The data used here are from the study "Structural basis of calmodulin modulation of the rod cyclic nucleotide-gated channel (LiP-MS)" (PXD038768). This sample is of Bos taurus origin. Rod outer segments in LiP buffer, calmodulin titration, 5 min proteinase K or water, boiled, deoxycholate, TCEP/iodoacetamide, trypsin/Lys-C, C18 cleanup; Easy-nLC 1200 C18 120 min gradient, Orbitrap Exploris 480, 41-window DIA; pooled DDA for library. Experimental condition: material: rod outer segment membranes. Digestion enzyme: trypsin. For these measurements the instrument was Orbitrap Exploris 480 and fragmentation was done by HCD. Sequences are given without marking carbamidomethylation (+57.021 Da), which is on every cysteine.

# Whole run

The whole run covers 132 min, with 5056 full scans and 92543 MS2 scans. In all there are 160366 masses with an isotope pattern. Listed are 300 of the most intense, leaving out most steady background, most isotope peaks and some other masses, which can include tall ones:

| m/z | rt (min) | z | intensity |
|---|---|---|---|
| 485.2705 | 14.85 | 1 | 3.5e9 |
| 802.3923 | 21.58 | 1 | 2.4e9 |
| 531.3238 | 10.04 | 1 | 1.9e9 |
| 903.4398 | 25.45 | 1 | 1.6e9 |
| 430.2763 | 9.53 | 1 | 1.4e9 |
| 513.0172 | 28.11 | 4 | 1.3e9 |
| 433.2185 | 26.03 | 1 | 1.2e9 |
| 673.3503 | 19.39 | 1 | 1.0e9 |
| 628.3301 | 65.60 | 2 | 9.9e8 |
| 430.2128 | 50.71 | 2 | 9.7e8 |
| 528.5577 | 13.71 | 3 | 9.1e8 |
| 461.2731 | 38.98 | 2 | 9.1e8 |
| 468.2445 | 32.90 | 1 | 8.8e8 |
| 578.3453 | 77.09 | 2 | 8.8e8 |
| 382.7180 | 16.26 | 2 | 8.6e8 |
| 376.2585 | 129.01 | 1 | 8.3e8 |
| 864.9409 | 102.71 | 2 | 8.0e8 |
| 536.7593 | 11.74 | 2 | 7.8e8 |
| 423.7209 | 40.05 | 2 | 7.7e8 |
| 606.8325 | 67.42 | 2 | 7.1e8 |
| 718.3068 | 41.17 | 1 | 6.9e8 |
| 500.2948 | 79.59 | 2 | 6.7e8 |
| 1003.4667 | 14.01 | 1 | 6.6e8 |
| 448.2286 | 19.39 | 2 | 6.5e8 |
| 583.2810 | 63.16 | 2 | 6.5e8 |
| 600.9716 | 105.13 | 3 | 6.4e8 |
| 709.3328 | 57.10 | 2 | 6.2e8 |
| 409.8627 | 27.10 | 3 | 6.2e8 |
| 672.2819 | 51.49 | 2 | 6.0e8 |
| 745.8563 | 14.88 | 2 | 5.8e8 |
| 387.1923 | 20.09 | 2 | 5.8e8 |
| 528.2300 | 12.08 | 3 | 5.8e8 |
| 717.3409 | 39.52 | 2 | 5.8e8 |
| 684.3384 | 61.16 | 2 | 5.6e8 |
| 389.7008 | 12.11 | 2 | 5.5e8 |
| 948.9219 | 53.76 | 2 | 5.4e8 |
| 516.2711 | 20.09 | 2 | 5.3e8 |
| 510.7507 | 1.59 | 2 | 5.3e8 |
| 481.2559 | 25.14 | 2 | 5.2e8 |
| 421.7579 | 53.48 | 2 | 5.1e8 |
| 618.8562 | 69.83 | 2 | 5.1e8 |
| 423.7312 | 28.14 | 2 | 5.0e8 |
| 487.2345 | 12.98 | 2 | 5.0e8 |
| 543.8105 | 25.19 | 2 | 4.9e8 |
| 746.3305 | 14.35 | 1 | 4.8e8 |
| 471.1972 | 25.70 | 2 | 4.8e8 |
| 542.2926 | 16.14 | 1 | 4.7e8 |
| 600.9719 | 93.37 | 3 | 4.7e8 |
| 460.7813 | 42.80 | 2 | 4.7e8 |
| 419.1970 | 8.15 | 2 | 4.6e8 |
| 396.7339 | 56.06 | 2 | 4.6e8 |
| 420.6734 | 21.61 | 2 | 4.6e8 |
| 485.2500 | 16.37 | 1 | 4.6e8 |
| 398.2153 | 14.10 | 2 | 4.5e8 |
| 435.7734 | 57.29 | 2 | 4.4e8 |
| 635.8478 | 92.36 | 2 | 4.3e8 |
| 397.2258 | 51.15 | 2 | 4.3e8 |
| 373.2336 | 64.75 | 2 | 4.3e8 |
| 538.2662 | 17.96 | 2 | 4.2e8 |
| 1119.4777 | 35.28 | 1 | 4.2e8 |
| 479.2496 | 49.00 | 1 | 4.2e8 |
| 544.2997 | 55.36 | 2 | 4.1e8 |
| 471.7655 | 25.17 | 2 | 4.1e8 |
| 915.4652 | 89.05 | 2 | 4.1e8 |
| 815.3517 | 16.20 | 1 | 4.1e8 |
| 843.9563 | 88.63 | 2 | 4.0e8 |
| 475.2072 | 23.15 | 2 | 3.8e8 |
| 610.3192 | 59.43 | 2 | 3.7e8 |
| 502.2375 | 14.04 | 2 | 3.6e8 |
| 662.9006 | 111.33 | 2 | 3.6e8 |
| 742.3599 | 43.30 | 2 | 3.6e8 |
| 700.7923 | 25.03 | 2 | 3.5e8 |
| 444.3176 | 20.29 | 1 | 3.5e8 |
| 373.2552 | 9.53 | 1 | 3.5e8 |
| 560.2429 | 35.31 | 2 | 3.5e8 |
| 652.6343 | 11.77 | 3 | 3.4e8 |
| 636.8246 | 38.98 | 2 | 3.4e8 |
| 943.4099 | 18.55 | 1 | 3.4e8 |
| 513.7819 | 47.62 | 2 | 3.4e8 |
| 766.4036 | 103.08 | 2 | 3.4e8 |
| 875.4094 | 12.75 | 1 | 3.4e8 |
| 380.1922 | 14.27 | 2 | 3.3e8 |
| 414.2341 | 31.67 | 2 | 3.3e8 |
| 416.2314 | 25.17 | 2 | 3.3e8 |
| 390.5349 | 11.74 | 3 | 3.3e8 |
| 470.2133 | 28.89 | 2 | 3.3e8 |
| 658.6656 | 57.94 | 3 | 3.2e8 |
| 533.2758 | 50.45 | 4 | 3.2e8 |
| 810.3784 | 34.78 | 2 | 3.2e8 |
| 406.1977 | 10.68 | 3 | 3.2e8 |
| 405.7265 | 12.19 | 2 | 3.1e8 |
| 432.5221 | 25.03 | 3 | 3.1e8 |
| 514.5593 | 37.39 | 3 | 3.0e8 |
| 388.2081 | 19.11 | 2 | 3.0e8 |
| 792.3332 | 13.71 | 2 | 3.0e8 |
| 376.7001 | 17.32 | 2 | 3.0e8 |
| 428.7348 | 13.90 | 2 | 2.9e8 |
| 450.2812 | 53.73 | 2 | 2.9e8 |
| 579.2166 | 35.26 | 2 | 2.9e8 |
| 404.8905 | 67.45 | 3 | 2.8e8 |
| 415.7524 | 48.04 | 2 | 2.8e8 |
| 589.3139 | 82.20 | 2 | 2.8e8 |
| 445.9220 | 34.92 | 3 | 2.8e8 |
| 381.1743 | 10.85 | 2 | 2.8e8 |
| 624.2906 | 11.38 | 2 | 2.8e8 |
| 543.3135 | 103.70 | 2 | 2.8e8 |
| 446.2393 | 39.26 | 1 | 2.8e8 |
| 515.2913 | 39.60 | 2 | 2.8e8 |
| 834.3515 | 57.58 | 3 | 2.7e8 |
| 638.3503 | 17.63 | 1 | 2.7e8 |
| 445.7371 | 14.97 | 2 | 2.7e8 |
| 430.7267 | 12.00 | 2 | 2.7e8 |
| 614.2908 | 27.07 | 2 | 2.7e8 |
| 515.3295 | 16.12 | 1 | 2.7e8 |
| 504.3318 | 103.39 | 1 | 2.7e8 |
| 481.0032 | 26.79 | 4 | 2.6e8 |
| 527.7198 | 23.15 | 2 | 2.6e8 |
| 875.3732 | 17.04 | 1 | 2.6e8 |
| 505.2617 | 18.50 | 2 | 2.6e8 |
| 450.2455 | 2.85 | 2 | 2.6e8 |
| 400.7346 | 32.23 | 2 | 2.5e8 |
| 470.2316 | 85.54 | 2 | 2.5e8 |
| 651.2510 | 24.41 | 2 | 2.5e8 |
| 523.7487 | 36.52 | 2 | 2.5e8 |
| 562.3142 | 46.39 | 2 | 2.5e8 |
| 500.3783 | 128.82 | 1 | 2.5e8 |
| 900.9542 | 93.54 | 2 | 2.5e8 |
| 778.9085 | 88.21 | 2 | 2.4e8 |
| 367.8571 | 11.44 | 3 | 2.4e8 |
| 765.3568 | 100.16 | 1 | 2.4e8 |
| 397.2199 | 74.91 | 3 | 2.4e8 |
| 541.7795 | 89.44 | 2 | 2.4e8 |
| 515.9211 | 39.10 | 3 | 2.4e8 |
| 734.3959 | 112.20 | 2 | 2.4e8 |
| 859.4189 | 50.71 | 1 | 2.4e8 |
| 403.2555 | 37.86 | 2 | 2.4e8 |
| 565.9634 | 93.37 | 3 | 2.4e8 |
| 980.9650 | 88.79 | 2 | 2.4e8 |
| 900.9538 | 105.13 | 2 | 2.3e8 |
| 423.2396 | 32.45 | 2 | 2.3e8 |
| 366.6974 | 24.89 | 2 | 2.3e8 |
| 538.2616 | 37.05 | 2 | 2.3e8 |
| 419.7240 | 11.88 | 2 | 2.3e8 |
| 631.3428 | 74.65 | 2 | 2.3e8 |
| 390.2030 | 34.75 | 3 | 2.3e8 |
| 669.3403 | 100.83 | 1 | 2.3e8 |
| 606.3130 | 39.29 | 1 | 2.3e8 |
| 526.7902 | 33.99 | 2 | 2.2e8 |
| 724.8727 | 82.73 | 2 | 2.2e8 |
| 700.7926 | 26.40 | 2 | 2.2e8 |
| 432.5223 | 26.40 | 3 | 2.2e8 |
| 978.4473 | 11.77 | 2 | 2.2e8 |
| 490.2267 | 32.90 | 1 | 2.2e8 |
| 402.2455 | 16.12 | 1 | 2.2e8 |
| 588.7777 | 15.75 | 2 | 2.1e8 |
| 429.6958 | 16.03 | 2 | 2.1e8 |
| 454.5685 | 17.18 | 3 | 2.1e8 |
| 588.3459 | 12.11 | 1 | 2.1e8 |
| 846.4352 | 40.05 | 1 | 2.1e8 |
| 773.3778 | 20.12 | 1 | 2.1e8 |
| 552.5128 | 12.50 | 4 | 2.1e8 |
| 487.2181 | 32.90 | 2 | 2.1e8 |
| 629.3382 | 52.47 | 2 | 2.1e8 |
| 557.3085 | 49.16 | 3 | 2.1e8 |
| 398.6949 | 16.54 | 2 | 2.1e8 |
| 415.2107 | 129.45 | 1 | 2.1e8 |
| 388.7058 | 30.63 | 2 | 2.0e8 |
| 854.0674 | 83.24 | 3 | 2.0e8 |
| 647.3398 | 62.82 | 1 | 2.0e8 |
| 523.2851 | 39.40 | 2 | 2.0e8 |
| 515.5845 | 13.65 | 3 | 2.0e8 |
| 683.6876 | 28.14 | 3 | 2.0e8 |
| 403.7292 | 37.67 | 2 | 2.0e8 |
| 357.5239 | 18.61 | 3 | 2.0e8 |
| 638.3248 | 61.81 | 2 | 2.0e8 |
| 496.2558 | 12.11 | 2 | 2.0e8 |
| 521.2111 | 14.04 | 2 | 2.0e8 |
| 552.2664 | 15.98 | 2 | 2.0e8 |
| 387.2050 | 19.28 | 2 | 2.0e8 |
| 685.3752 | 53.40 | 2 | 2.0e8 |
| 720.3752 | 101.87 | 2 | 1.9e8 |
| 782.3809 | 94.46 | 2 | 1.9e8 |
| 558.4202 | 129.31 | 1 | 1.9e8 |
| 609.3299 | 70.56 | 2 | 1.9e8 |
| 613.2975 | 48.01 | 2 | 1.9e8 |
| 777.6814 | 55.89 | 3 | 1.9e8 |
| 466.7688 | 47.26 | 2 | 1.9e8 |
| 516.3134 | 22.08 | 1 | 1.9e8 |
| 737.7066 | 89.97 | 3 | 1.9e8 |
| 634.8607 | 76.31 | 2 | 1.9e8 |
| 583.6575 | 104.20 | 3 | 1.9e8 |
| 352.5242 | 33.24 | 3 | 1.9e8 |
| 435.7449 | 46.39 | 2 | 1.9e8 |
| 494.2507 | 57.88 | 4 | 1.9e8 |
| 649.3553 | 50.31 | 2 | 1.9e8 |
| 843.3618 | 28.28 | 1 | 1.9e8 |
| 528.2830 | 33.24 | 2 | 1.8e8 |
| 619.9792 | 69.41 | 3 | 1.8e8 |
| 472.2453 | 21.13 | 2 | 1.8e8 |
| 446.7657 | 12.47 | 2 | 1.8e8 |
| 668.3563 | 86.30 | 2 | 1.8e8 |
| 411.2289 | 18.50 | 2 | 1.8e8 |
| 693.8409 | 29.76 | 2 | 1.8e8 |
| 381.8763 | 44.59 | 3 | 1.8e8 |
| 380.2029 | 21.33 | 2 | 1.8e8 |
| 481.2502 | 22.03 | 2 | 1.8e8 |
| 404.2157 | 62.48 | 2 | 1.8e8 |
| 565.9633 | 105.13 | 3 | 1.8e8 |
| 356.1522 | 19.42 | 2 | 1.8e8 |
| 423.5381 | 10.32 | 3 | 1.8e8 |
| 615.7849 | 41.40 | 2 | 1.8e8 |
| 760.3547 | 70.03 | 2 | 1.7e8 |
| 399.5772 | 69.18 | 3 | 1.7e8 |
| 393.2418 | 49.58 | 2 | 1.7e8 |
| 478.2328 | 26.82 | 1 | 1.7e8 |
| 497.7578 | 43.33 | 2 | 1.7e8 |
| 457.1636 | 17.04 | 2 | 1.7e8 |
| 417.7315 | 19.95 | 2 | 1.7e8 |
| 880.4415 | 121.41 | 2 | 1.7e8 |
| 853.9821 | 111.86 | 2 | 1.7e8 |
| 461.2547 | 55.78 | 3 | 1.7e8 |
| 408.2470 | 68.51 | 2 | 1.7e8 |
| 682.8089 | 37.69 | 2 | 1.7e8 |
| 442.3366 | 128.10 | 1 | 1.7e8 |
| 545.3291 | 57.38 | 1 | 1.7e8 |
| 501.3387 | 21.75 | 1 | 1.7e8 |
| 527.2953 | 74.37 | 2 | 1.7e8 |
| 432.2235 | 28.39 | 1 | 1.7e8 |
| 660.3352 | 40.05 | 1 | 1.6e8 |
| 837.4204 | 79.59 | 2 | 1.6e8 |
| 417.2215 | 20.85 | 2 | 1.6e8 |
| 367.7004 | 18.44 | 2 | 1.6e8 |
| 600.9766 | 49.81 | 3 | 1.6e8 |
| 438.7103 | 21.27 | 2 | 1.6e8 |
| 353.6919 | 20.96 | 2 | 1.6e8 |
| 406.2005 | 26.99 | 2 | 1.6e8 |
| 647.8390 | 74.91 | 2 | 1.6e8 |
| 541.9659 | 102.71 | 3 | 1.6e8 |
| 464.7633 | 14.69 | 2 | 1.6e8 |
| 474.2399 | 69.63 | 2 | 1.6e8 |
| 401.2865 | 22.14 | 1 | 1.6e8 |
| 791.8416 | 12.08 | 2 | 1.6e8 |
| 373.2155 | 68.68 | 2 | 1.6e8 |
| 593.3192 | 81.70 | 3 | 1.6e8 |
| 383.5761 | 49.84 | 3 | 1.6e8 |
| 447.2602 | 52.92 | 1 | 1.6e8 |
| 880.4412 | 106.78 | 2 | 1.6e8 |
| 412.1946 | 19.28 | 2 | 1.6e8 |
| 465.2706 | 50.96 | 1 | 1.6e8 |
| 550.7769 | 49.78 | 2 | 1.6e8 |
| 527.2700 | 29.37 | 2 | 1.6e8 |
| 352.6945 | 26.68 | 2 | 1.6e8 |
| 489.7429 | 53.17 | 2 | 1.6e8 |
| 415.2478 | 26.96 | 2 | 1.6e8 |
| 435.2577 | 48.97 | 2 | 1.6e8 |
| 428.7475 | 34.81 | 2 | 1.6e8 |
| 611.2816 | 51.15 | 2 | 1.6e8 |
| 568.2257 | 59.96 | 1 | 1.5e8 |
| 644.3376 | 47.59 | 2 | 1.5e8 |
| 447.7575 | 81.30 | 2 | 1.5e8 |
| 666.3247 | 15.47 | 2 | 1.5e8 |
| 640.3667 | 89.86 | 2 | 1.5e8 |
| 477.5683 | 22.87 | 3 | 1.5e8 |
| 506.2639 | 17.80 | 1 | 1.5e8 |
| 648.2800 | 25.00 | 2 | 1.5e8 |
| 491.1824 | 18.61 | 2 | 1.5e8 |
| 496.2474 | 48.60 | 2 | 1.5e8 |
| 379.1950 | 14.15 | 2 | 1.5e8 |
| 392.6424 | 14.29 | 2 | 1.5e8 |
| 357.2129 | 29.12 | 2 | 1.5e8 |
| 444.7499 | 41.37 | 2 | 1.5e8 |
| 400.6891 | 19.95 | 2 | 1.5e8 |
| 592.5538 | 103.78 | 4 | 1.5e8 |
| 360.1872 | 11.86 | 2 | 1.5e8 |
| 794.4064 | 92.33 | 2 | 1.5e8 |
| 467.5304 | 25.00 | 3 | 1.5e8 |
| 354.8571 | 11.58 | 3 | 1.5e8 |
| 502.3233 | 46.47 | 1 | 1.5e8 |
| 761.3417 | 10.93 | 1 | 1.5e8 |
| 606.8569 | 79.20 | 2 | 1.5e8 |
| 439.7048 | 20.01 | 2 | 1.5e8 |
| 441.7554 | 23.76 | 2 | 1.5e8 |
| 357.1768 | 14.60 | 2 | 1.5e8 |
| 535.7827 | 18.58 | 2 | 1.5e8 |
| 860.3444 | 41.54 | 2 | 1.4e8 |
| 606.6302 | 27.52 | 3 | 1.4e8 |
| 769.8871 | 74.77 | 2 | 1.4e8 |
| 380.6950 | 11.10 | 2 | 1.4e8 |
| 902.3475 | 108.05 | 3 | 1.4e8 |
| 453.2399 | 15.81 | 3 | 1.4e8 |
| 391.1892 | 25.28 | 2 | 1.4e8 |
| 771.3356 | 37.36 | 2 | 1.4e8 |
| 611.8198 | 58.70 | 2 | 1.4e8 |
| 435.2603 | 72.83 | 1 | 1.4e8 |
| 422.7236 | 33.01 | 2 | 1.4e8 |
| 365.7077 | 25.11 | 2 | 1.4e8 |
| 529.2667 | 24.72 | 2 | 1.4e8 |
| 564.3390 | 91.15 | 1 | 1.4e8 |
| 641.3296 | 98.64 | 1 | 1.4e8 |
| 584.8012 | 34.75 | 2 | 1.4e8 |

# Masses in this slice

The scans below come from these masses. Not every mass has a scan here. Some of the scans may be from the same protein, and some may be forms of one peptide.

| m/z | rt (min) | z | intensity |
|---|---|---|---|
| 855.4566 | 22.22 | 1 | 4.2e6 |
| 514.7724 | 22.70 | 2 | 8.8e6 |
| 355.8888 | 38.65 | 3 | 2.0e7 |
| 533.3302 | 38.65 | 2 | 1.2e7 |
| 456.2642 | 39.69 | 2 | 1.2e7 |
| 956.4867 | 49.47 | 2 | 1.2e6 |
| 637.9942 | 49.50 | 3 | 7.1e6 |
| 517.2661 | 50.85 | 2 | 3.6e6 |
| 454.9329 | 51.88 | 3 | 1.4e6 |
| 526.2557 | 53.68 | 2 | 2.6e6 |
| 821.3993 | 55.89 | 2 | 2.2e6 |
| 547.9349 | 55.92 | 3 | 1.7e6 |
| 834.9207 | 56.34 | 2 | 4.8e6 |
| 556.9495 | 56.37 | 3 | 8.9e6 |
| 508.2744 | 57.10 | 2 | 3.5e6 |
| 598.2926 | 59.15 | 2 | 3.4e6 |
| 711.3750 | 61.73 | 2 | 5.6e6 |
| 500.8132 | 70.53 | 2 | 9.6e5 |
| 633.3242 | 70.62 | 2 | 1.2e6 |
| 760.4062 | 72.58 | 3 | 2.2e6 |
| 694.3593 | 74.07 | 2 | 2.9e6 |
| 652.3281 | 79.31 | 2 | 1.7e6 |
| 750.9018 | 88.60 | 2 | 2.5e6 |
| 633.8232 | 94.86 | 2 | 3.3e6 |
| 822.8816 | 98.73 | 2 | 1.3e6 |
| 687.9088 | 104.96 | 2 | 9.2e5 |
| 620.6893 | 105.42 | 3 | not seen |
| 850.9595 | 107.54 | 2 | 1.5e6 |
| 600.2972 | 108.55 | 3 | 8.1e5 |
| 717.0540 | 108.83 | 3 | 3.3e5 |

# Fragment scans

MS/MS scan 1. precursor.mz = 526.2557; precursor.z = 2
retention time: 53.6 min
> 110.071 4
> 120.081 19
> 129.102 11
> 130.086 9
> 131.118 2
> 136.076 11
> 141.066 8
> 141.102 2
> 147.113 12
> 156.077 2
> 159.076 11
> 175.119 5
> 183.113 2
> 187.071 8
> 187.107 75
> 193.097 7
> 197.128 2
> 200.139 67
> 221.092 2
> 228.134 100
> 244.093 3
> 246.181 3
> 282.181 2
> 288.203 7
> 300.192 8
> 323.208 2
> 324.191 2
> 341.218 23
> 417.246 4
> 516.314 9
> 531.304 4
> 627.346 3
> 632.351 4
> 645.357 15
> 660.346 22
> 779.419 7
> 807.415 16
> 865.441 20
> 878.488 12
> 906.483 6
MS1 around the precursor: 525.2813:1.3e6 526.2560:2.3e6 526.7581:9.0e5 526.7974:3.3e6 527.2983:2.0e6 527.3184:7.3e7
Annotation:
- 175.119: y1+
- 288.203: y2+
- 417.246: y3+
- 516.314: y4+
- 645.357: y5+
- 865.441: y7+
- 187.071: b2+
- 244.093: b3+
- 627.346: y5-H2O+
- 159.076: a2+
- 136.076: Y immonium
Putative peptide: GEGYEVELR [very high]

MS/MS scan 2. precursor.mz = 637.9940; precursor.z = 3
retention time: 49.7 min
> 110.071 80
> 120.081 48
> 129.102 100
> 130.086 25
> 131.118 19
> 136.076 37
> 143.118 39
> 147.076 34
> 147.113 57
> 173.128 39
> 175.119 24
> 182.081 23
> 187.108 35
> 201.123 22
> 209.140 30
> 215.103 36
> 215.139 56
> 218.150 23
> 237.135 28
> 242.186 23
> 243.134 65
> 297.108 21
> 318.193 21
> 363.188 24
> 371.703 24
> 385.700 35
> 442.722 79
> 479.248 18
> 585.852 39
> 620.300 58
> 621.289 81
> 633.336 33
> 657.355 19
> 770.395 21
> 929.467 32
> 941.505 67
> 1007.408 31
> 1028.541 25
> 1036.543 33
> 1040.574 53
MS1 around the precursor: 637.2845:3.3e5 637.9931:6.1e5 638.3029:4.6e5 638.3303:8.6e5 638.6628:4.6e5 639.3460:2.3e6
Annotation:
- 147.113: y1+
- 218.150: y2+
- 657.355: y6+
- 929.467: y9+
- 1028.541: y10+
- 633.336: b5+
- 770.395: b6+
- 385.700: b6++
- 442.722: b7++
- 129.102: y1-H2O+
- 130.086: y1-NH3+
- 201.123: y2-NH3+
- 110.071: H immonium
- 120.081: F immonium
Putative peptide: SRELFHNVGQSPQDVAK [high]

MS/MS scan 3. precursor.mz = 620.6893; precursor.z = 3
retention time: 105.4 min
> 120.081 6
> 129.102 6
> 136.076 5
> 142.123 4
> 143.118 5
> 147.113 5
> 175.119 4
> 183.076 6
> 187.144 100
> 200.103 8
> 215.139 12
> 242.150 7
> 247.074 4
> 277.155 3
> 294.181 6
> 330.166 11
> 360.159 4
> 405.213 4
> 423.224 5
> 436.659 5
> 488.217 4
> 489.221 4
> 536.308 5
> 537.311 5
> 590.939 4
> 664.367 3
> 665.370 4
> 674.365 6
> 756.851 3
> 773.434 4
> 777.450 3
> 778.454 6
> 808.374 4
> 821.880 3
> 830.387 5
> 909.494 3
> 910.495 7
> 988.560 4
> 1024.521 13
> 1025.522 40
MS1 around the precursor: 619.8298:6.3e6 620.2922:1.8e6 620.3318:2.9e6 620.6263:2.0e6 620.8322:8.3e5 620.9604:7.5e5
Annotation:
- 175.119: y1+
- 674.365: y6+
- 773.434: y7+
- 988.560: b11+
- 143.118: a2+
Putative peptide: IGLHSGPVVAGVVGLTMPR [low]

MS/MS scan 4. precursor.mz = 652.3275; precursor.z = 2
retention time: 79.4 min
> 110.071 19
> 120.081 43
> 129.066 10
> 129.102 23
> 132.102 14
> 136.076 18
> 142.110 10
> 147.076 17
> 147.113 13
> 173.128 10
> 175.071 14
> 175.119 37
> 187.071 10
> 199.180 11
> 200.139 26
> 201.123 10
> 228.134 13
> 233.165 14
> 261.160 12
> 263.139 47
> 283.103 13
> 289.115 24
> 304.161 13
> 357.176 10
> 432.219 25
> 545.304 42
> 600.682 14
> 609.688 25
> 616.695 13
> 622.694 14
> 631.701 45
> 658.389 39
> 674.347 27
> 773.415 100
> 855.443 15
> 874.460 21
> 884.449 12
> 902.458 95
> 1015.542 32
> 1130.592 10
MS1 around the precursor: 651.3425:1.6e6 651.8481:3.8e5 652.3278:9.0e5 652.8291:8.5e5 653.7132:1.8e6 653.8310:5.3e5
Annotation:
- 175.119: y1+
- 304.161: y2+
- 432.219: y3+
- 545.304: y4+
- 658.389: y5+
- 773.415: y6+
- 902.458: y7+
- 1015.542: y8+
- 175.071: b2+
- 289.115: b3+
- 884.449: y7-H2O+
- 147.076: a2+
- 200.139: int. NL-CO
- 228.134: int. NL
- 357.176: int. NLE
Putative peptide: SSNLEDLIQER [very high]

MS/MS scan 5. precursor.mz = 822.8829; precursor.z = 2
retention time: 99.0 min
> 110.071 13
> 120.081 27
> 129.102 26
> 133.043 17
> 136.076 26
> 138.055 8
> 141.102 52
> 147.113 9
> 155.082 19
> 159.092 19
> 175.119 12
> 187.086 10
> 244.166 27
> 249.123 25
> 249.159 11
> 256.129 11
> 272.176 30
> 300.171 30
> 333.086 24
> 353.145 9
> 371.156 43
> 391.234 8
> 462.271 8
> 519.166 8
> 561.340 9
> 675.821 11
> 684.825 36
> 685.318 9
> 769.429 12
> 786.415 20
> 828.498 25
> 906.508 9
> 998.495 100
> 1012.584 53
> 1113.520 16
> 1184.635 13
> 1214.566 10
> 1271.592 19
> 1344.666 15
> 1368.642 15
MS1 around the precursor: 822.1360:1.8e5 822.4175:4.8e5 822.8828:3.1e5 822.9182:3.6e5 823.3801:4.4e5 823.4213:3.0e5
Annotation:
- 175.119: y1+
- 786.415: y6+
- 998.495: y8+
- 1113.520: y9+
- 1214.566: y10+
- 1271.592: y11+
- 1368.642: y12+
- 684.825: y12++
- 675.821: y12-H2O++
- 249.123: a2+
- 256.129: int. PGT
- 371.156: int. PGTD
- 120.081: F immonium
- 136.076: Y immonium
Putative peptide: EFPGTDPDTLSYFR [very high]

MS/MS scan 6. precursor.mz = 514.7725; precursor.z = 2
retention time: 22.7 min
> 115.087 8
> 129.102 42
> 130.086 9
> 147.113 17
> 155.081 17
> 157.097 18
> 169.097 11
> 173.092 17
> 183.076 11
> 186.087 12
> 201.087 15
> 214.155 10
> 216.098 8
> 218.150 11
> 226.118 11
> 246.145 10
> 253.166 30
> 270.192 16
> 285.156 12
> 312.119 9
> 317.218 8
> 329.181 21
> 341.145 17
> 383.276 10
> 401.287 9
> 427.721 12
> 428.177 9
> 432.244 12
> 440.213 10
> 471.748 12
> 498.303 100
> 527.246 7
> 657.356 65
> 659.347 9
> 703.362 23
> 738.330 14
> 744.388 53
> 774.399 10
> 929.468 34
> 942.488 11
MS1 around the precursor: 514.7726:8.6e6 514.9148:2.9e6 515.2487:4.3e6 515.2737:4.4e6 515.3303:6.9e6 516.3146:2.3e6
Compared with scan 2, this peptide measures about 883.43 Da lighter. Recurring here: scan 2's y1+, y2+, y6+ and y9+.
Annotation:
- 147.113: y1+
- 218.150: y2+
- 317.218: y3+
- 432.244: y4+
- 657.356: y6+
- 329.181: y6++
- 744.388: y7+
- 929.468: y9+
- 157.097: b2+
- 285.156: b3+
- 130.086: y1-NH3+
- 427.721: y8-H2O++
- 129.102: a2+
- 186.087: int. GQ
- 216.098: int. QS
- 226.118: int. PQ
- 341.145: int. PQD
- 428.177: int. SPQD
- 440.213: int. PQDV
Putative peptide: VGQSPQDVAK [very high]

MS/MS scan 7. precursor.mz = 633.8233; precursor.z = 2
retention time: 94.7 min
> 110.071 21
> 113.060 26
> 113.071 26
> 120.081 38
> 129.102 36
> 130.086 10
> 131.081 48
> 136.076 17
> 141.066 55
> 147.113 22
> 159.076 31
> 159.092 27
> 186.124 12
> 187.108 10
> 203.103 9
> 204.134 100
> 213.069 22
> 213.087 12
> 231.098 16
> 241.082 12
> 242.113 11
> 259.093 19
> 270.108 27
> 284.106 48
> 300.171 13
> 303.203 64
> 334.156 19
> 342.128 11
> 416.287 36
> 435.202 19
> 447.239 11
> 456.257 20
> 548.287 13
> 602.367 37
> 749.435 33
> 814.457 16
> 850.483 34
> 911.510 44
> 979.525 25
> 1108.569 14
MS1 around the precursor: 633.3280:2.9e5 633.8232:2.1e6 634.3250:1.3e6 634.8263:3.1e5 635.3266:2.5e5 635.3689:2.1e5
Annotation:
- 147.113: y1+
- 204.134: y2+
- 303.203: y3+
- 416.287: y4+
- 602.367: y5+
- 749.435: y6+
- 850.483: y7+
- 979.525: y8+
- 1108.569: y9+
- 159.076: b2+
- 129.102: y1-H2O+
- 130.086: y1-NH3+
- 186.124: y2-H2O+
- 187.108: y2-NH3+
- 141.066: b2-H2O+
- 270.108: b3-H2O+
- 131.081: a2+
- 203.103: int. TE-CO
- 213.087: int. TE-H2O
- 231.098: int. TE
- 241.082: int. EE-H2O
- 259.093: int. EE
- 300.171: int. WL
- 334.156: int. FW
- 435.202: int. TFW
- 447.239: int. FWL
- 456.257: int. WLVG
- 548.287: int. TFWL
- 120.081: F immonium
- 159.092: W immonium
Putative peptide: GTEETFWLVGK [very high]

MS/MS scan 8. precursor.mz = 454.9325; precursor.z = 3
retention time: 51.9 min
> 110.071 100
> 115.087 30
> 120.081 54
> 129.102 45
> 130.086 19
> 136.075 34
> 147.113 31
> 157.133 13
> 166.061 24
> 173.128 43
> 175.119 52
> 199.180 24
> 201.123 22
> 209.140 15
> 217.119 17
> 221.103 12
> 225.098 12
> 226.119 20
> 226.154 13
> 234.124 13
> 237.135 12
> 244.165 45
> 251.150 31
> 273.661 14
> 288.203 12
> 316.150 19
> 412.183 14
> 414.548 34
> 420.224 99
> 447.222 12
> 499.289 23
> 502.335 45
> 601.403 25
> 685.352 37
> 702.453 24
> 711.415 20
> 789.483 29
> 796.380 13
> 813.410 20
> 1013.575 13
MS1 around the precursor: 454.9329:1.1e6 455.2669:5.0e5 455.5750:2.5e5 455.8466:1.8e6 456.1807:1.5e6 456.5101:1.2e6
Annotation:
- 175.119: y1+
- 288.203: y2+
- 502.335: y4+
- 601.403: y5+
- 702.453: y6+
- 789.483: y7+
- 1013.575: y9+
- 251.150: b2+
- 110.071: H immonium
Putative peptide: IHVSHSTVTILR [very high]

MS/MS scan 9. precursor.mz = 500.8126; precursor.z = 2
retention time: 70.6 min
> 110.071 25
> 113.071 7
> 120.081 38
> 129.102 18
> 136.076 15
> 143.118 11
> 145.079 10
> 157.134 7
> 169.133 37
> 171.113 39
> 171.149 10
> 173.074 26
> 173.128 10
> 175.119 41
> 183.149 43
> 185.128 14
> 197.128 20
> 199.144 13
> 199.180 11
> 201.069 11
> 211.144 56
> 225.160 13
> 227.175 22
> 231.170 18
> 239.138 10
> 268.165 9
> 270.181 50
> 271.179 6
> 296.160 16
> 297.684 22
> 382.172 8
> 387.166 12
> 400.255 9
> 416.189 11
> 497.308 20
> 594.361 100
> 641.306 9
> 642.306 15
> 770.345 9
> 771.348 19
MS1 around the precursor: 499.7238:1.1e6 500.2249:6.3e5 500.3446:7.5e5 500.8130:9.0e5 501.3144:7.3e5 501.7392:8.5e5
Annotation:
- 400.255: y4+
- 497.308: y5+
- 594.361: y6+
- 297.684: y6++
- 211.144: b2+
- 129.102: y1-H2O+
- 183.149: a2+
Putative peptide: PLPVPPPVGK [moderate]

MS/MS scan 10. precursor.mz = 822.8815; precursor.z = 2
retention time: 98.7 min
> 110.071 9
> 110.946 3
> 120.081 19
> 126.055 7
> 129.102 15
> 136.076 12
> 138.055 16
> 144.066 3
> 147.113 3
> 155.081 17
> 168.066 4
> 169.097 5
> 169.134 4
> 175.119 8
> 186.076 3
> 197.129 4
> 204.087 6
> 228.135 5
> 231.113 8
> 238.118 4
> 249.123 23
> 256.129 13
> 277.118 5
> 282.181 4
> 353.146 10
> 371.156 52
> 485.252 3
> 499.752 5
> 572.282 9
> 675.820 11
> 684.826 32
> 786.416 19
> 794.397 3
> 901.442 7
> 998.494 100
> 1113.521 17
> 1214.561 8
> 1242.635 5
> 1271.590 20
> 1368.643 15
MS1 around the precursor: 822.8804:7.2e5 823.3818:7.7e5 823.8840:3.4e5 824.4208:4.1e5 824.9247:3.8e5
The same precursor as scan 5 and at about the same time. Recurring here: that scan's y1+, y6+, y8+, y9+, y10+, y11+, y12+ and y12++.
Annotation:
- 175.119: y1+
- 485.252: y3+
- 572.282: y4+
- 786.416: y6+
- 901.442: y7+
- 998.494: y8+
- 499.752: y8++
- 1113.521: y9+
- 1214.561: y10+
- 1271.590: y11+
- 1368.643: y12+
- 684.826: y12++
- 277.118: b2+
- 675.820: y12-H2O++
- 249.123: a2+
- 155.081: int. PG
- 238.118: int. PGT-H2O
- 256.129: int. PGT
- 371.156: int. PGTD
- 120.081: F immonium
- 136.076: Y immonium
Putative peptide: EFPGTDPDTLSYFR [very high]

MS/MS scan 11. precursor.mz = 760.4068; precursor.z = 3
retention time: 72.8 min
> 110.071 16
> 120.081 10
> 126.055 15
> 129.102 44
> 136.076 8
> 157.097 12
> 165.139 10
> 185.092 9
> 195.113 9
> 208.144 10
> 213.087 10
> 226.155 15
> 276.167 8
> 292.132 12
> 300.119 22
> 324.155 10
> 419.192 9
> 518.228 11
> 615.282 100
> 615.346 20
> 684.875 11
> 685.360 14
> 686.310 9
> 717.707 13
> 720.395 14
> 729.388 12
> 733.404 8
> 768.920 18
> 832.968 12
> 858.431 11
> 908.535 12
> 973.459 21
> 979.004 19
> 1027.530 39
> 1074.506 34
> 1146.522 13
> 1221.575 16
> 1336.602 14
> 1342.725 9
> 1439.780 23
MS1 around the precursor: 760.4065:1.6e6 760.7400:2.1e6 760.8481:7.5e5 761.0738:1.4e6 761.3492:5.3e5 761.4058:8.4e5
Annotation:
- 292.132: y2+
- 518.228: y4+
- 615.282: y5+
- 1146.522: y10+
- 979.004: y17++
- 1027.530: y18++
- 685.360: y18+++
- 717.707: y19+++
- 226.155: b2+
- 832.968: b15++
- 208.144: b2-H2O+
- 195.113: int. PP
- 324.155: int. PPE
- 110.071: H immonium
- 136.076: Y immonium
Putative peptide: KPPPVYRPVVPPEHAPPECL [high]

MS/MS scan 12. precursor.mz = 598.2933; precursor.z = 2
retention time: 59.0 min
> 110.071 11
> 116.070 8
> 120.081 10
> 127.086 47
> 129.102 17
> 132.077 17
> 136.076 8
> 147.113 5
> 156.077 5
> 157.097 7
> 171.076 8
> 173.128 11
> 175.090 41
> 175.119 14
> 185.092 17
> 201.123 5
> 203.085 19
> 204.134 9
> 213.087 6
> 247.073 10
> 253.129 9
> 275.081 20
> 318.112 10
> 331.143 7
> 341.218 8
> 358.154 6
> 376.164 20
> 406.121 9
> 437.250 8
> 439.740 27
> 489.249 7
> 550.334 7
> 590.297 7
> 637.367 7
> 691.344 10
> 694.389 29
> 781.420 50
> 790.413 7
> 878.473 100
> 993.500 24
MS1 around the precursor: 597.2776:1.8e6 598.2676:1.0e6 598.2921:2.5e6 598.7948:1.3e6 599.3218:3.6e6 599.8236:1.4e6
Annotation:
- 175.119: y1+
- 437.250: y3+
- 550.334: y4+
- 637.367: y5+
- 694.389: y6+
- 781.420: y7+
- 878.473: y8+
- 439.740: y8++
- 993.500: y9+
- 203.085: b2+
- 318.112: b3+
- 175.090: a2+
- 157.097: int. PS-CO
- 173.128: int. SL-CO
- 185.092: int. PS
- 201.123: int. SL
- 213.087: int. DP
- 247.073: int. MD
- 136.076: Y immonium
Putative peptide: AMDPSGSLYVR [very high]

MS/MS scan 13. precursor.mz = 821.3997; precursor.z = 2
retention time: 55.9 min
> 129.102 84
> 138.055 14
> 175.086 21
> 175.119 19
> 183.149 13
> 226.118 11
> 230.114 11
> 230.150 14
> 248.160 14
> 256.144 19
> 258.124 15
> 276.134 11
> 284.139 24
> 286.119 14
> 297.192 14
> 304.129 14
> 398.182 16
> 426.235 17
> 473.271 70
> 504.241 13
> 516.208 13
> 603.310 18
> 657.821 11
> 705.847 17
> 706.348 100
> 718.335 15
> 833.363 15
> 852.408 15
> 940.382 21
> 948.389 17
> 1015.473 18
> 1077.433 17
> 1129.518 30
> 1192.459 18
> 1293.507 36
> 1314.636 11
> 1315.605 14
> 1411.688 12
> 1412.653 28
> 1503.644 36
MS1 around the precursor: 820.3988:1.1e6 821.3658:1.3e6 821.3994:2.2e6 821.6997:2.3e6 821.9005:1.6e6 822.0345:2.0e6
Annotation:
- 248.160: y2+
- 473.271: y4+
- 852.408: y7+
- 1015.473: y8+
- 1129.518: y9+
- 1315.605: y10+
- 1412.653: y11+
- 230.150: b2+
- 129.102: y1-H2O+
- 398.182: int. PWN
Putative peptide: TKPWNYTYDPQTK [very high]

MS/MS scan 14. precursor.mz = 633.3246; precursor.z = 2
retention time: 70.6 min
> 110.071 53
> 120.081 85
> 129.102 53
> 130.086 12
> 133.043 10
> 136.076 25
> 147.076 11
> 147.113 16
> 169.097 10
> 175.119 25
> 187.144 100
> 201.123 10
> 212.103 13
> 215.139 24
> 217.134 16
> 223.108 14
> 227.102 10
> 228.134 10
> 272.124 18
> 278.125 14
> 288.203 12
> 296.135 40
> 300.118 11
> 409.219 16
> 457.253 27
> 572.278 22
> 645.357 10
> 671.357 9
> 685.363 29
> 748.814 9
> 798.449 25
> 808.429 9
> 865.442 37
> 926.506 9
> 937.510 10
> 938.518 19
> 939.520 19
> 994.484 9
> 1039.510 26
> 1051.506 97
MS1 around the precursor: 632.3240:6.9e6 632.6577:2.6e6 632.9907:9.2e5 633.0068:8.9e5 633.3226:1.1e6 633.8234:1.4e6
Relative to scan 1, the neutral mass is about 214.14 Da heavier. Shared peaks include that scan's y1+, y2+, y5+ and y7+.
Annotation:
- 175.119: y1+
- 288.203: y2+
- 645.357: y5+
- 865.442: y7+
- 994.484: y8+
- 1051.506: y9+
- 215.139: b2+
- 187.144: a2+
- 136.076: Y immonium
Putative peptide: TLGEGYEVELR [very high]

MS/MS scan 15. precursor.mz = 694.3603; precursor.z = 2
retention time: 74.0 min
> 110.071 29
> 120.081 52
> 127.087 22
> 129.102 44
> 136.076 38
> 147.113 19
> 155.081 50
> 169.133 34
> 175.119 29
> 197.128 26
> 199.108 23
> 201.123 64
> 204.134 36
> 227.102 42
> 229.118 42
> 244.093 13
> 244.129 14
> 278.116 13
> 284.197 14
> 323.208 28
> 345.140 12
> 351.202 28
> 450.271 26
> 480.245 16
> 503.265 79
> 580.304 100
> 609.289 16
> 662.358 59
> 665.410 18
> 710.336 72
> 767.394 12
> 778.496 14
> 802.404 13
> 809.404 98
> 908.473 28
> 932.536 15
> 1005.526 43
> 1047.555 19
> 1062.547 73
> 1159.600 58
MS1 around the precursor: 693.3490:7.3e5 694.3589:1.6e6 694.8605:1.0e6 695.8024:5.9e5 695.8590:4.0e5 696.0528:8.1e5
Annotation:
- 147.113: y1+
- 204.134: y2+
- 609.289: y5+
- 710.336: y6+
- 809.404: y7+
- 1005.526: y9+
- 503.265: y9++
- 1062.547: y10+
- 1159.600: y11+
- 580.304: y11++
- 229.118: b2+
- 480.245: b5+
- 908.473: b9+
- 129.102: y1-H2O+
- 201.123: a2+
- 127.087: int. PG-CO
- 155.081: int. PG
- 169.133: int. PV-CO
- 197.128: int. PV
- 199.108: int. EP-CO
- 227.102: int. EP
- 351.202: int. PGPV
- 450.271: int. PGPVV
- 120.081: F immonium
Putative peptide: VEPGPVVTEFEGK [very high]

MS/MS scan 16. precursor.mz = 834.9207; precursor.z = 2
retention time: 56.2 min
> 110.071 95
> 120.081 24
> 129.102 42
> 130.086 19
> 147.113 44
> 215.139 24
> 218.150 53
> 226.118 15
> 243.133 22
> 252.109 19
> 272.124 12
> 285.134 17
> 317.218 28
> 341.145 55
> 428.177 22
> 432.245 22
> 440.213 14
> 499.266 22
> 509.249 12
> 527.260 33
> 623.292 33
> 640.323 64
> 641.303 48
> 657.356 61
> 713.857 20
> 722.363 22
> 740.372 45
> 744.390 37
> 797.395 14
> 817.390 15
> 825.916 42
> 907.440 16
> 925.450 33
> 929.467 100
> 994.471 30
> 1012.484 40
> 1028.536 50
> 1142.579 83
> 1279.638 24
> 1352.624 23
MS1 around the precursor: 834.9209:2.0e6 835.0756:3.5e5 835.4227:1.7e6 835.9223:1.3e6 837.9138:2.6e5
Relative to scan 2, the neutral mass is about 243.13 Da lighter. Recurring here: that scan's y1+, y2+, y6+, y9+ and y10+. Moved by the same mass: that scan's b6+ to 527.260 (b4+ here).
Annotation:
- 147.113: y1+
- 218.150: y2+
- 317.218: y3+
- 432.245: y4+
- 657.356: y6+
- 744.390: y7+
- 929.467: y9+
- 1028.536: y10+
- 1142.579: y11+
- 1279.638: y12+
- 640.323: y12++
- 713.857: y13++
- 243.133: b2+
- 527.260: b4+
- 641.303: b5+
- 740.372: b6+
- 797.395: b7+
- 925.450: b8+
- 1012.484: b9+
- 1352.624: b12+
- 129.102: y1-H2O+
- 130.086: y1-NH3+
- 509.249: b4-H2O+
- 623.292: b5-H2O+
- 722.363: b6-H2O+
- 907.440: b8-H2O+
- 994.471: b9-H2O+
- 215.139: a2+
- 499.266: a4+
- 825.916: prec-H2O++
- 226.118: int. PQ
- 252.109: int. HN
- 285.134: int. FH
- 341.145: int. PQD
- 428.177: int. SPQD
- 440.213: int. PQDV
- 110.071: H immonium
- 120.081: F immonium
Putative peptide: ELFHNVGQSPQDVAK [very high]

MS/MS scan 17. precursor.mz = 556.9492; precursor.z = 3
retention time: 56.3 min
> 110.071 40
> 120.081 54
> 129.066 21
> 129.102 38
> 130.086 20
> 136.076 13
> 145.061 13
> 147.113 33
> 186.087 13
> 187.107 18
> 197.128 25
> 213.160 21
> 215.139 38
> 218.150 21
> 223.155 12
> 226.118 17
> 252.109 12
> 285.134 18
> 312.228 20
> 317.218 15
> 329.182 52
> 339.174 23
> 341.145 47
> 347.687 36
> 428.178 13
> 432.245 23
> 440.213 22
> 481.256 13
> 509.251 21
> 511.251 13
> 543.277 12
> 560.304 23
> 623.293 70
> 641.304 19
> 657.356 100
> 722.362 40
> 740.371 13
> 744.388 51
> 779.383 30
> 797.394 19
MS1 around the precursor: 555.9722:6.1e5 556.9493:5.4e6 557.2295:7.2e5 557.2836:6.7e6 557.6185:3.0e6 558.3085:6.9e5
The same neutral mass as scan 16, in a different charge state and at about the same time. Shared peaks include that scan's b6+, b7+, y1+, y2+, y3+, y4+, y6+ and y7+.
Annotation:
- 147.113: y1+
- 218.150: y2+
- 317.218: y3+
- 432.245: y4+
- 560.304: y5+
- 657.356: y6+
- 329.182: y6++
- 744.388: y7+
- 641.304: b5+
- 740.371: b6+
- 797.394: b7+
- 129.102: y1-H2O+
- 130.086: y1-NH3+
- 543.277: y5-NH3+
- 509.251: b4-H2O+
- 623.293: b5-H2O+
- 722.362: b6-H2O+
- 779.383: b7-H2O+
- 215.139: a2+
- 186.087: int. GQ
- 226.118: int. PQ
- 252.109: int. HN
- 285.134: int. FH
- 341.145: int. PQD
- 428.178: int. SPQD
- 440.213: int. PQDV
- 511.251: int. PQDVA
- 110.071: H immonium
- 120.081: F immonium
Putative peptide: ELFHNVGQSPQDVAK [very high]

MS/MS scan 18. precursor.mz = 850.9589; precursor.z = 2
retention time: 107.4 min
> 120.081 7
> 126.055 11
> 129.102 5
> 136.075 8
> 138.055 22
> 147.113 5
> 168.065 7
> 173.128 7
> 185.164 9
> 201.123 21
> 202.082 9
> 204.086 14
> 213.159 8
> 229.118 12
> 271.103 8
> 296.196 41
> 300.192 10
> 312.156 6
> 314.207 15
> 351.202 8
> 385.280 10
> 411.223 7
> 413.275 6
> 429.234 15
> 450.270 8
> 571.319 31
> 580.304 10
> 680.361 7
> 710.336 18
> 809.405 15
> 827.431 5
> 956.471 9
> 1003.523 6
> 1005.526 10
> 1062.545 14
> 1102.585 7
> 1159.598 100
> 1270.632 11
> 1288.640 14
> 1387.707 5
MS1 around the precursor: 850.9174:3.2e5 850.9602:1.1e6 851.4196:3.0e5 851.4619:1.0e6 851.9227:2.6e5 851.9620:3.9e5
Against scan 15, the neutral mass is about 313.20 Da heavier. Recurring here: that scan's y1+, y6+, y7+, y9+, y10+, y11+ and y11++.
Annotation:
- 147.113: y1+
- 710.336: y6+
- 809.405: y7+
- 1005.526: y9+
- 1062.545: y10+
- 1159.598: y11+
- 580.304: y11++
- 1288.640: y12+
- 1387.707: y13+
- 201.123: b2+
- 314.207: b3+
- 413.275: b4+
- 129.102: y1-H2O+
- 1270.632: y12-H2O+
- 296.196: b3-H2O+
- 173.128: a2+
- 385.280: a4+
- 185.164: int. LV-CO
- 213.159: int. LV
- 229.118: int. VE
- 300.192: int. SLV
- 351.202: int. PGPV
- 429.234: int. SLVE
- 450.270: int. PGPVV
- 120.081: F immonium
Putative peptide: ISLVEPGPVVTEFEGK [very high]

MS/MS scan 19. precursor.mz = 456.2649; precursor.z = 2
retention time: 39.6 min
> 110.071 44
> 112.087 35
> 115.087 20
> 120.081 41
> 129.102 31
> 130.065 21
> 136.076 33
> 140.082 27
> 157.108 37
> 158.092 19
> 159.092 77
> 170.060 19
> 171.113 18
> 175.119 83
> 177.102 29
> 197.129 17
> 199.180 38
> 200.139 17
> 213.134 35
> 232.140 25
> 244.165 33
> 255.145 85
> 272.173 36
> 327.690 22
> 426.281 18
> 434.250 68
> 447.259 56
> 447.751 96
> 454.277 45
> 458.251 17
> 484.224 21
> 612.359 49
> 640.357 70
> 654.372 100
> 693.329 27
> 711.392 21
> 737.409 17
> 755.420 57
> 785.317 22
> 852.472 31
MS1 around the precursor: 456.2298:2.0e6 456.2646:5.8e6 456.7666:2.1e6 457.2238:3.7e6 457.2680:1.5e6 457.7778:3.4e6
Annotation:
- 175.119: y1+
- 272.173: y2+
- 458.251: y3+
- 654.372: y5+
- 327.690: y5++
- 755.420: y6+
- 454.277: b4+
- 640.357: b5+
- 737.409: b6+
- 157.108: y1-H2O+
- 158.092: y1-NH3+
- 255.145: y2-NH3+
- 426.281: a4+
- 612.359: a5+
- 447.259: prec-H2O++
- 447.751: prec-NH3++
- 197.129: int. PV
- 112.087: R-NH3 immonium
- 159.092: W immonium
Putative peptide: RTPVWPR [very high]

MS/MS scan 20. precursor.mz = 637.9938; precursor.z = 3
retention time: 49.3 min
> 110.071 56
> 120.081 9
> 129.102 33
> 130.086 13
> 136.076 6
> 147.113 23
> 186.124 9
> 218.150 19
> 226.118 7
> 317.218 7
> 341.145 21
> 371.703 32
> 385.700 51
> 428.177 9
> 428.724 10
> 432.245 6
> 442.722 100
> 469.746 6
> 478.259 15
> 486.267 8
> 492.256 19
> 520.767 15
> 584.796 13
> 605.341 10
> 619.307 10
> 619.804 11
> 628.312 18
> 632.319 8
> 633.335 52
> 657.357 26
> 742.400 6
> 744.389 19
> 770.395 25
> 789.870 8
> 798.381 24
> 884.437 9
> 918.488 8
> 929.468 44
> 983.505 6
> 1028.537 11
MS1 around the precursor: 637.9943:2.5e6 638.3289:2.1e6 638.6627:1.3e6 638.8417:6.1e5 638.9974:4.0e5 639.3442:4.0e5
Same precursor as scan 2 and at about the same time. Shared peaks include that scan's b6+, b6++, b7++, y1+, y2+, y6+, y9+ and y10+.
Annotation:
- 147.113: y1+
- 218.150: y2+
- 317.218: y3+
- 432.245: y4+
- 657.357: y6+
- 744.389: y7+
- 929.468: y9+
- 1028.537: y10+
- 486.267: b4+
- 633.335: b5+
- 770.395: b6+
- 385.700: b6++
- 884.437: b7+
- 442.722: b7++
- 983.505: b8+
- 492.256: b8++
- 520.767: b9++
- 584.796: b10++
- 628.312: b11++
- 798.381: b14++
- 129.102: y1-H2O+
- 130.086: y1-NH3+
- 619.307: b11-H2O++
- 619.804: b11-NH3++
- 789.870: b14-NH3++
- 605.341: a5+
- 742.400: a6+
- 632.319: prec-NH3+++
- 226.118: int. PQ
- 341.145: int. PQD
- 428.177: int. SPQD
- 110.071: H immonium
- 120.081: F immonium
Putative peptide: SRELFHNVGQSPQDVAK [very high]

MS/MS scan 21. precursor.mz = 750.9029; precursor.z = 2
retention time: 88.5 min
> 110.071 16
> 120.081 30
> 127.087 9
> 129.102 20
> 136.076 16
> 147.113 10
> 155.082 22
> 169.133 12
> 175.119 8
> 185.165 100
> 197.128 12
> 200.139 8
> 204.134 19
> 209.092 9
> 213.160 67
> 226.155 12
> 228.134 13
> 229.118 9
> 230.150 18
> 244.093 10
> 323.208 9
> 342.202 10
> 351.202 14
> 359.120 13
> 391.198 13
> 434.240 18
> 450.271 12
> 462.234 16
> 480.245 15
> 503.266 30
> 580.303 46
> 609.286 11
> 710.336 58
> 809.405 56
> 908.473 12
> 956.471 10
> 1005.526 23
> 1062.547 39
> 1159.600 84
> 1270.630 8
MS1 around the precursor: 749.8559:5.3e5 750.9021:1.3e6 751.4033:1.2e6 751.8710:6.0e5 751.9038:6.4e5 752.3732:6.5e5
Compared with scan 15, the neutral mass is about 113.09 Da heavier. Recurring here: scan 15's y5+, y6+, y7+, y9+, y9++, y10+, y11+ and y11++. Shifted by that mass: that scan's b2+ to 342.202 (b3+ here).
Annotation:
- 147.113: y1+
- 204.134: y2+
- 480.245: y4+
- 609.286: y5+
- 710.336: y6+
- 809.405: y7+
- 908.473: y8+
- 1005.526: y9+
- 503.266: y9++
- 1062.547: y10+
- 1159.600: y11+
- 580.303: y11++
- 213.160: b2+
- 342.202: b3+
- 129.102: y1-H2O+
- 462.234: y4-H2O+
- 1270.630: y12-H2O+
- 185.165: a2+
- 127.087: int. PG-CO
- 155.082: int. PG
- 169.133: int. PV-CO
- 197.128: int. PV
- 229.118: int. VE
- 351.202: int. PGPV
- 450.271: int. PGPVV
- 120.081: F immonium
Putative peptide: LVEPGPVVTEFEGK [very high]

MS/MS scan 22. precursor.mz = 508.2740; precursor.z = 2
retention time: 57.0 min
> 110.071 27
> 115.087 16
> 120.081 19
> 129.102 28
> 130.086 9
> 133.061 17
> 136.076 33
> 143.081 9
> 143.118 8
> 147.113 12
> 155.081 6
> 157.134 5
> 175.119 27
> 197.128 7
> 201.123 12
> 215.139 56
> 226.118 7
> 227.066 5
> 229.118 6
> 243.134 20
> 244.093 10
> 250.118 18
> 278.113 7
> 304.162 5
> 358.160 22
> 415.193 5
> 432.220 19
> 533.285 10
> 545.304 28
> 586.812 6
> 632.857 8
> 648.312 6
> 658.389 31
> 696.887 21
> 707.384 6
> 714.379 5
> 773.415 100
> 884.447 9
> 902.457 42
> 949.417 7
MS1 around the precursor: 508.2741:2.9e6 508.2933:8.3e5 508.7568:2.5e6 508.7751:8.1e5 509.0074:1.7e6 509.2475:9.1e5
Against scan 4, this peptide measures about 288.11 Da lighter. Recurring here: that scan's y1+, y2+, y3+, y4+, y5+, y6+ and y7+.
Annotation:
- 175.119: y1+
- 304.162: y2+
- 432.220: y3+
- 545.304: y4+
- 658.389: y5+
- 773.415: y6+
- 902.457: y7+
- 243.134: b2+
- 358.160: b3+
- 415.193: y3-NH3+
- 884.447: y7-H2O+
- 215.139: a2+
- 201.123: int. DL-CO
- 229.118: int. DL
Putative peptide: LEDLIQER [very high]

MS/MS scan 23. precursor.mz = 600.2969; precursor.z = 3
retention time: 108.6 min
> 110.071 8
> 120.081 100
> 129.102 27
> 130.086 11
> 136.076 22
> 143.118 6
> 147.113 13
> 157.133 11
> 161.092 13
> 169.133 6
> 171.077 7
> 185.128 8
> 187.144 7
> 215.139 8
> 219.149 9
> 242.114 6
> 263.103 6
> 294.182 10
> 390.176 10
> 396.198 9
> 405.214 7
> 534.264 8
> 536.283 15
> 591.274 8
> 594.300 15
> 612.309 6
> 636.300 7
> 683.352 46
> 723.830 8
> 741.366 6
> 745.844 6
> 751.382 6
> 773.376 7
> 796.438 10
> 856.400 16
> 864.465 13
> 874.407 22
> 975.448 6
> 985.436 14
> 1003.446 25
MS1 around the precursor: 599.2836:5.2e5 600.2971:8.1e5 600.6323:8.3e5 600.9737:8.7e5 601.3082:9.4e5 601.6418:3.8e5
Annotation:
- 147.113: y1+
- 294.182: y2+
- 536.283: y4+
- 683.352: y5+
- 796.438: y6+
- 594.300: y9++
- 612.309: b5+
- 874.407: b7+
- 1003.446: b8+
- 129.102: y1-H2O+
- 130.086: y1-NH3+
- 405.214: y3-NH3+
- 636.300: y10-NH3++
- 396.198: b3-H2O+
- 741.366: b6-H2O+
- 856.400: b7-H2O+
- 985.436: b8-H2O+
- 975.448: a8+
- 263.103: int. FD
- 390.176: int. FNQ
- 120.081: F immonium
Putative peptide: EQRPTFDEIFNQFK [very high]

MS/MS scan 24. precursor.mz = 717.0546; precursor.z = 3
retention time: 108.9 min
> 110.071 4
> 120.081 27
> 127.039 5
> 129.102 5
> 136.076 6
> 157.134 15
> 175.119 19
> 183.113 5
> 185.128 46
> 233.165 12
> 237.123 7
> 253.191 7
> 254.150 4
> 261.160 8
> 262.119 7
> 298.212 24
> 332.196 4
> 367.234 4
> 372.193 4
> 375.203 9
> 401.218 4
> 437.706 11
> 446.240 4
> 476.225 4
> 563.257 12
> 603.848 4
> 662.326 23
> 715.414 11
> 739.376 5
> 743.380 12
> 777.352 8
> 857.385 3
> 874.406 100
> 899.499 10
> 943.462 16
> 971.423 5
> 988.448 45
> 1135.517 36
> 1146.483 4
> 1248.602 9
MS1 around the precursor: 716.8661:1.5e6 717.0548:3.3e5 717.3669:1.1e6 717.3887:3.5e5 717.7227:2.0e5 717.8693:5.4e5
Annotation:
- 261.160: y4++
- 715.414: y6+
- 899.499: y8+
- 603.848: y11++
- 739.376: b7+
- 943.462: b9+
- 129.102: y1-H2O+
- 120.081: F immonium
Putative peptide: AREDVPAFGPPLPSPPVFQK [low]

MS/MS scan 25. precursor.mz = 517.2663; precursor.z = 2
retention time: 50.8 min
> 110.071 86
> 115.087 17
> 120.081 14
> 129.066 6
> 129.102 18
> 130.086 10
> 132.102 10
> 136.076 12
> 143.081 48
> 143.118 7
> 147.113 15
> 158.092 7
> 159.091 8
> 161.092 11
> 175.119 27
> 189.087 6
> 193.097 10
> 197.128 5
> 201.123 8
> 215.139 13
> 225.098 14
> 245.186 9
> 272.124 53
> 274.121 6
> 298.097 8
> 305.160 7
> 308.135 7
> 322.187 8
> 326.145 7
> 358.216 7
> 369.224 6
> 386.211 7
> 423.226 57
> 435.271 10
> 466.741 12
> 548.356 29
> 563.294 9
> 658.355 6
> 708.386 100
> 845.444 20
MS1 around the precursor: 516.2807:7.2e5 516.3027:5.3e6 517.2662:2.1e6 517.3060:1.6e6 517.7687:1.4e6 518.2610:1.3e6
Annotation:
- 175.119: y1+
- 322.187: y2+
- 435.271: y3+
- 548.356: y4+
- 708.386: y5+
- 845.444: y6+
- 423.226: y6++
- 466.741: y7++
- 189.087: b2+
- 326.145: b3+
- 158.092: y1-NH3+
- 305.160: y2-NH3+
- 308.135: b3-H2O+
- 161.092: a2+
- 225.098: int. SH
- 274.121: int. CL
- 298.097: int. HC
- 110.071: H immonium
- 120.081: F immonium
Putative peptide: TSHCLLFR [very high]

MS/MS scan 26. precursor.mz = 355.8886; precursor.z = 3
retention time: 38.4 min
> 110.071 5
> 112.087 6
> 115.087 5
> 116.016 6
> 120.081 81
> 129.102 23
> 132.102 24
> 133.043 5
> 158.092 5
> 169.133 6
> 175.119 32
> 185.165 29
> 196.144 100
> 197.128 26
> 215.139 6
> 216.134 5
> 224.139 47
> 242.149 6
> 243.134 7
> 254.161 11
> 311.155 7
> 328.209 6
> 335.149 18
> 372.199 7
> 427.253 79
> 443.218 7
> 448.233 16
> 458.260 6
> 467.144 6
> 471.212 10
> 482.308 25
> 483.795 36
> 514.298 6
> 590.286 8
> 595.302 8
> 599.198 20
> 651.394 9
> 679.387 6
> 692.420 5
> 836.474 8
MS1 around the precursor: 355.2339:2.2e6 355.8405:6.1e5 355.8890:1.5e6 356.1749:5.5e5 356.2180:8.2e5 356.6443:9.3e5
Annotation:
- 175.119: y1+
- 482.308: y4+
- 427.253: y8++
- 483.795: y9++
- 158.092: y1-NH3+
- 692.420: y6-NH3+
- 836.474: y8-NH3+
- 185.165: a2+
- 372.199: int. GSAR
- 112.087: R-NH3 immonium
Putative peptide: VIGSARPPLR [high]

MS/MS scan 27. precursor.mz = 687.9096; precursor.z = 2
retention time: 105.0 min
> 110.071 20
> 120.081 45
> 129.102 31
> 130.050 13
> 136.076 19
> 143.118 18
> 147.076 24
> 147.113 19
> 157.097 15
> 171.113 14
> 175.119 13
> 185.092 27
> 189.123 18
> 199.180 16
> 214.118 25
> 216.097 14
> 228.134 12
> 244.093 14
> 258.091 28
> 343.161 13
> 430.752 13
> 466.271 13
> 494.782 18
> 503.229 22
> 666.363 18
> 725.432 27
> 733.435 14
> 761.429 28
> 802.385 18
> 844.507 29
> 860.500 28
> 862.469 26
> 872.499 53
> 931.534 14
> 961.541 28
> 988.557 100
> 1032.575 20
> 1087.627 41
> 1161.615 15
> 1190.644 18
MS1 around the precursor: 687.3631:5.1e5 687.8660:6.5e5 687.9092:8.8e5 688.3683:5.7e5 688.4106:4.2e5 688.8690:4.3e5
Annotation:
- 189.123: y2+
- 171.113: b2+
- 761.429: b8+
- 860.500: b9+
- 430.752: b9++
- 931.534: b10+
- 466.271: b10++
- 988.557: b11+
- 494.782: b11++
- 1087.627: b12+
- 143.118: a2+
- 733.435: a8+
- 228.134: int. VAG
- 110.071: H immonium
Putative peptide: IGLHSGPVVAGVVGL [very high]

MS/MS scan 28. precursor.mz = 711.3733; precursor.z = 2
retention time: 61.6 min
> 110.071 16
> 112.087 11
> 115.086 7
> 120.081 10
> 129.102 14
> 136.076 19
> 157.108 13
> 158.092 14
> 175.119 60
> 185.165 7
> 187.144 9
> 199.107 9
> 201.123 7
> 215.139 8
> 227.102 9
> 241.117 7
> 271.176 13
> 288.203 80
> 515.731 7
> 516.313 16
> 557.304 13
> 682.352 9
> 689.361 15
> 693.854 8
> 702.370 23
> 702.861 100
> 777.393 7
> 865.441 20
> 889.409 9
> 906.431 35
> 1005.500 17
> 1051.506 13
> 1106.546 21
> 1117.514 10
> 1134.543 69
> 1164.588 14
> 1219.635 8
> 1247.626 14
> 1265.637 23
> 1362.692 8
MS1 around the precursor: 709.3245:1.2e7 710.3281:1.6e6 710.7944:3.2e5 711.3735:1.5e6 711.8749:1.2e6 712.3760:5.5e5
Compared with scan 14, the neutral mass is about 156.10 Da heavier. Recurring here: scan 14's y1+, y2+, y7+ and y9+.
Annotation:
- 175.119: y1+
- 288.203: y2+
- 516.313: y4+
- 865.441: y7+
- 1051.506: y9+
- 1164.588: y10+
- 1265.637: y11+
- 557.304: b5+
- 777.393: b7+
- 906.431: b8+
- 1005.500: b9+
- 1134.543: b10+
- 1247.626: b11+
- 157.108: y1-H2O+
- 158.092: y1-NH3+
- 271.176: y2-NH3+
- 889.409: b8-NH3+
- 1117.514: b10-NH3+
- 1106.546: a10+
- 1219.635: a11+
- 702.370: prec-H2O++
- 702.861: prec-NH3++
- 187.144: int. TL-CO
- 215.139: int. TL
- 112.087: R-NH3 immonium
- 136.076: Y immonium
Putative peptide: RTLGEGYEVELR [very high]

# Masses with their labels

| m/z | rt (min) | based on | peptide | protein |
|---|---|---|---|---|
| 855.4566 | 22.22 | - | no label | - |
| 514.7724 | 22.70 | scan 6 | VGQSPQDVAK | RDH8 |
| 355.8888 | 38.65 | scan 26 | VIGSARPPLR | RDH8 |
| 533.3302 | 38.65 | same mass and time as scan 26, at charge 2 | VIGSARPPLR | RDH8 |
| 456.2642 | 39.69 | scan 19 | RTPVWPR | RDH8 |
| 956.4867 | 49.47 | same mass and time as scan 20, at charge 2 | SRELFHNVGQSPQDVAK | RDH8 |
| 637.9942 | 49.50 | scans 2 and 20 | SRELFHNVGQSPQDVAK | RDH8 |
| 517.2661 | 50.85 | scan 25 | TSHCLLFR | RDH8 |
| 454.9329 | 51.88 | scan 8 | IHVSHSTVTILR | GUCY2F |
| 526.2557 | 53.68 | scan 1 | GEGYEVELR | GUCY2F |
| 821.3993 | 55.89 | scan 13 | TKPWNYTYDPQTK | GYG1 |
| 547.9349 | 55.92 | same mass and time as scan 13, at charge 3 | TKPWNYTYDPQTK | GYG1 |
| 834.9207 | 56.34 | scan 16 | ELFHNVGQSPQDVAK | RDH8 |
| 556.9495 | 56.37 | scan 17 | ELFHNVGQSPQDVAK | RDH8 |
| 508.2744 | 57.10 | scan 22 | LEDLIQER | GUCY2F |
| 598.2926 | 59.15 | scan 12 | AMDPSGSLYVR | RDH8 |
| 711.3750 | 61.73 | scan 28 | RTLGEGYEVELR | GUCY2F |
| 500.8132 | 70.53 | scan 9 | PLPVPPPVGK (uncertain) | GUCY2F, if the peptide is right |
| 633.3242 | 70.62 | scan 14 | TLGEGYEVELR | GUCY2F |
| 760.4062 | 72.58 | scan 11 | KPPPVYRPVVPPEHAPPECL | GUCY2F |
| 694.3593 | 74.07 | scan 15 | VEPGPVVTEFEGK | RDH8 |
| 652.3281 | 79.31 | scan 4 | SSNLEDLIQER | GUCY2F |
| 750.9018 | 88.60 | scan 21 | LVEPGPVVTEFEGK | RDH8 |
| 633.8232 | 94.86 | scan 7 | GTEETFWLVGK | GUCY2F |
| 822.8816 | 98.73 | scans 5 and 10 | EFPGTDPDTLSYFR | RDH8 |
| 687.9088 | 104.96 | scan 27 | IGLHSGPVVAGVVGL | GUCY2F |
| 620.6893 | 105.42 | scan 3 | IGLHSGPVVAGVVGLTMPR (uncertain) | GUCY2F, if the peptide is right |
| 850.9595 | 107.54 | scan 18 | ISLVEPGPVVTEFEGK | RDH8 |
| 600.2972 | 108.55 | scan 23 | EQRPTFDEIFNQFK | GUCY2F |
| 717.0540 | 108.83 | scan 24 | AREDVPAFGPPLPSPPVFQK (uncertain) | RAP1GAP2, if the peptide is right |

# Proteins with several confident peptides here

- Scans 1, 4, 7, 8, 11, 14, 22, 23, 27 and 28: 10 peptides of Retinal guanylyl cyclase 2 (GUCY2F, O02740). These scans cover residues 766-785, 797-810, 832-842, 981-995, 1022-1044 and 1053-1063 of its 1103 residues. Scans 3 and 9 may belong here too.
- Scans 2, 5, 6, 10, 12, 15, 16, 17, 18, 19, 20, 21, 25 and 26: 11 peptides of Retinol dehydrogenase 8 (RDH8, Q9N126). These scans cover residues 181-196, 205-218, 225-241, 246-255, 270-288 and 306-312 of its 312 residues.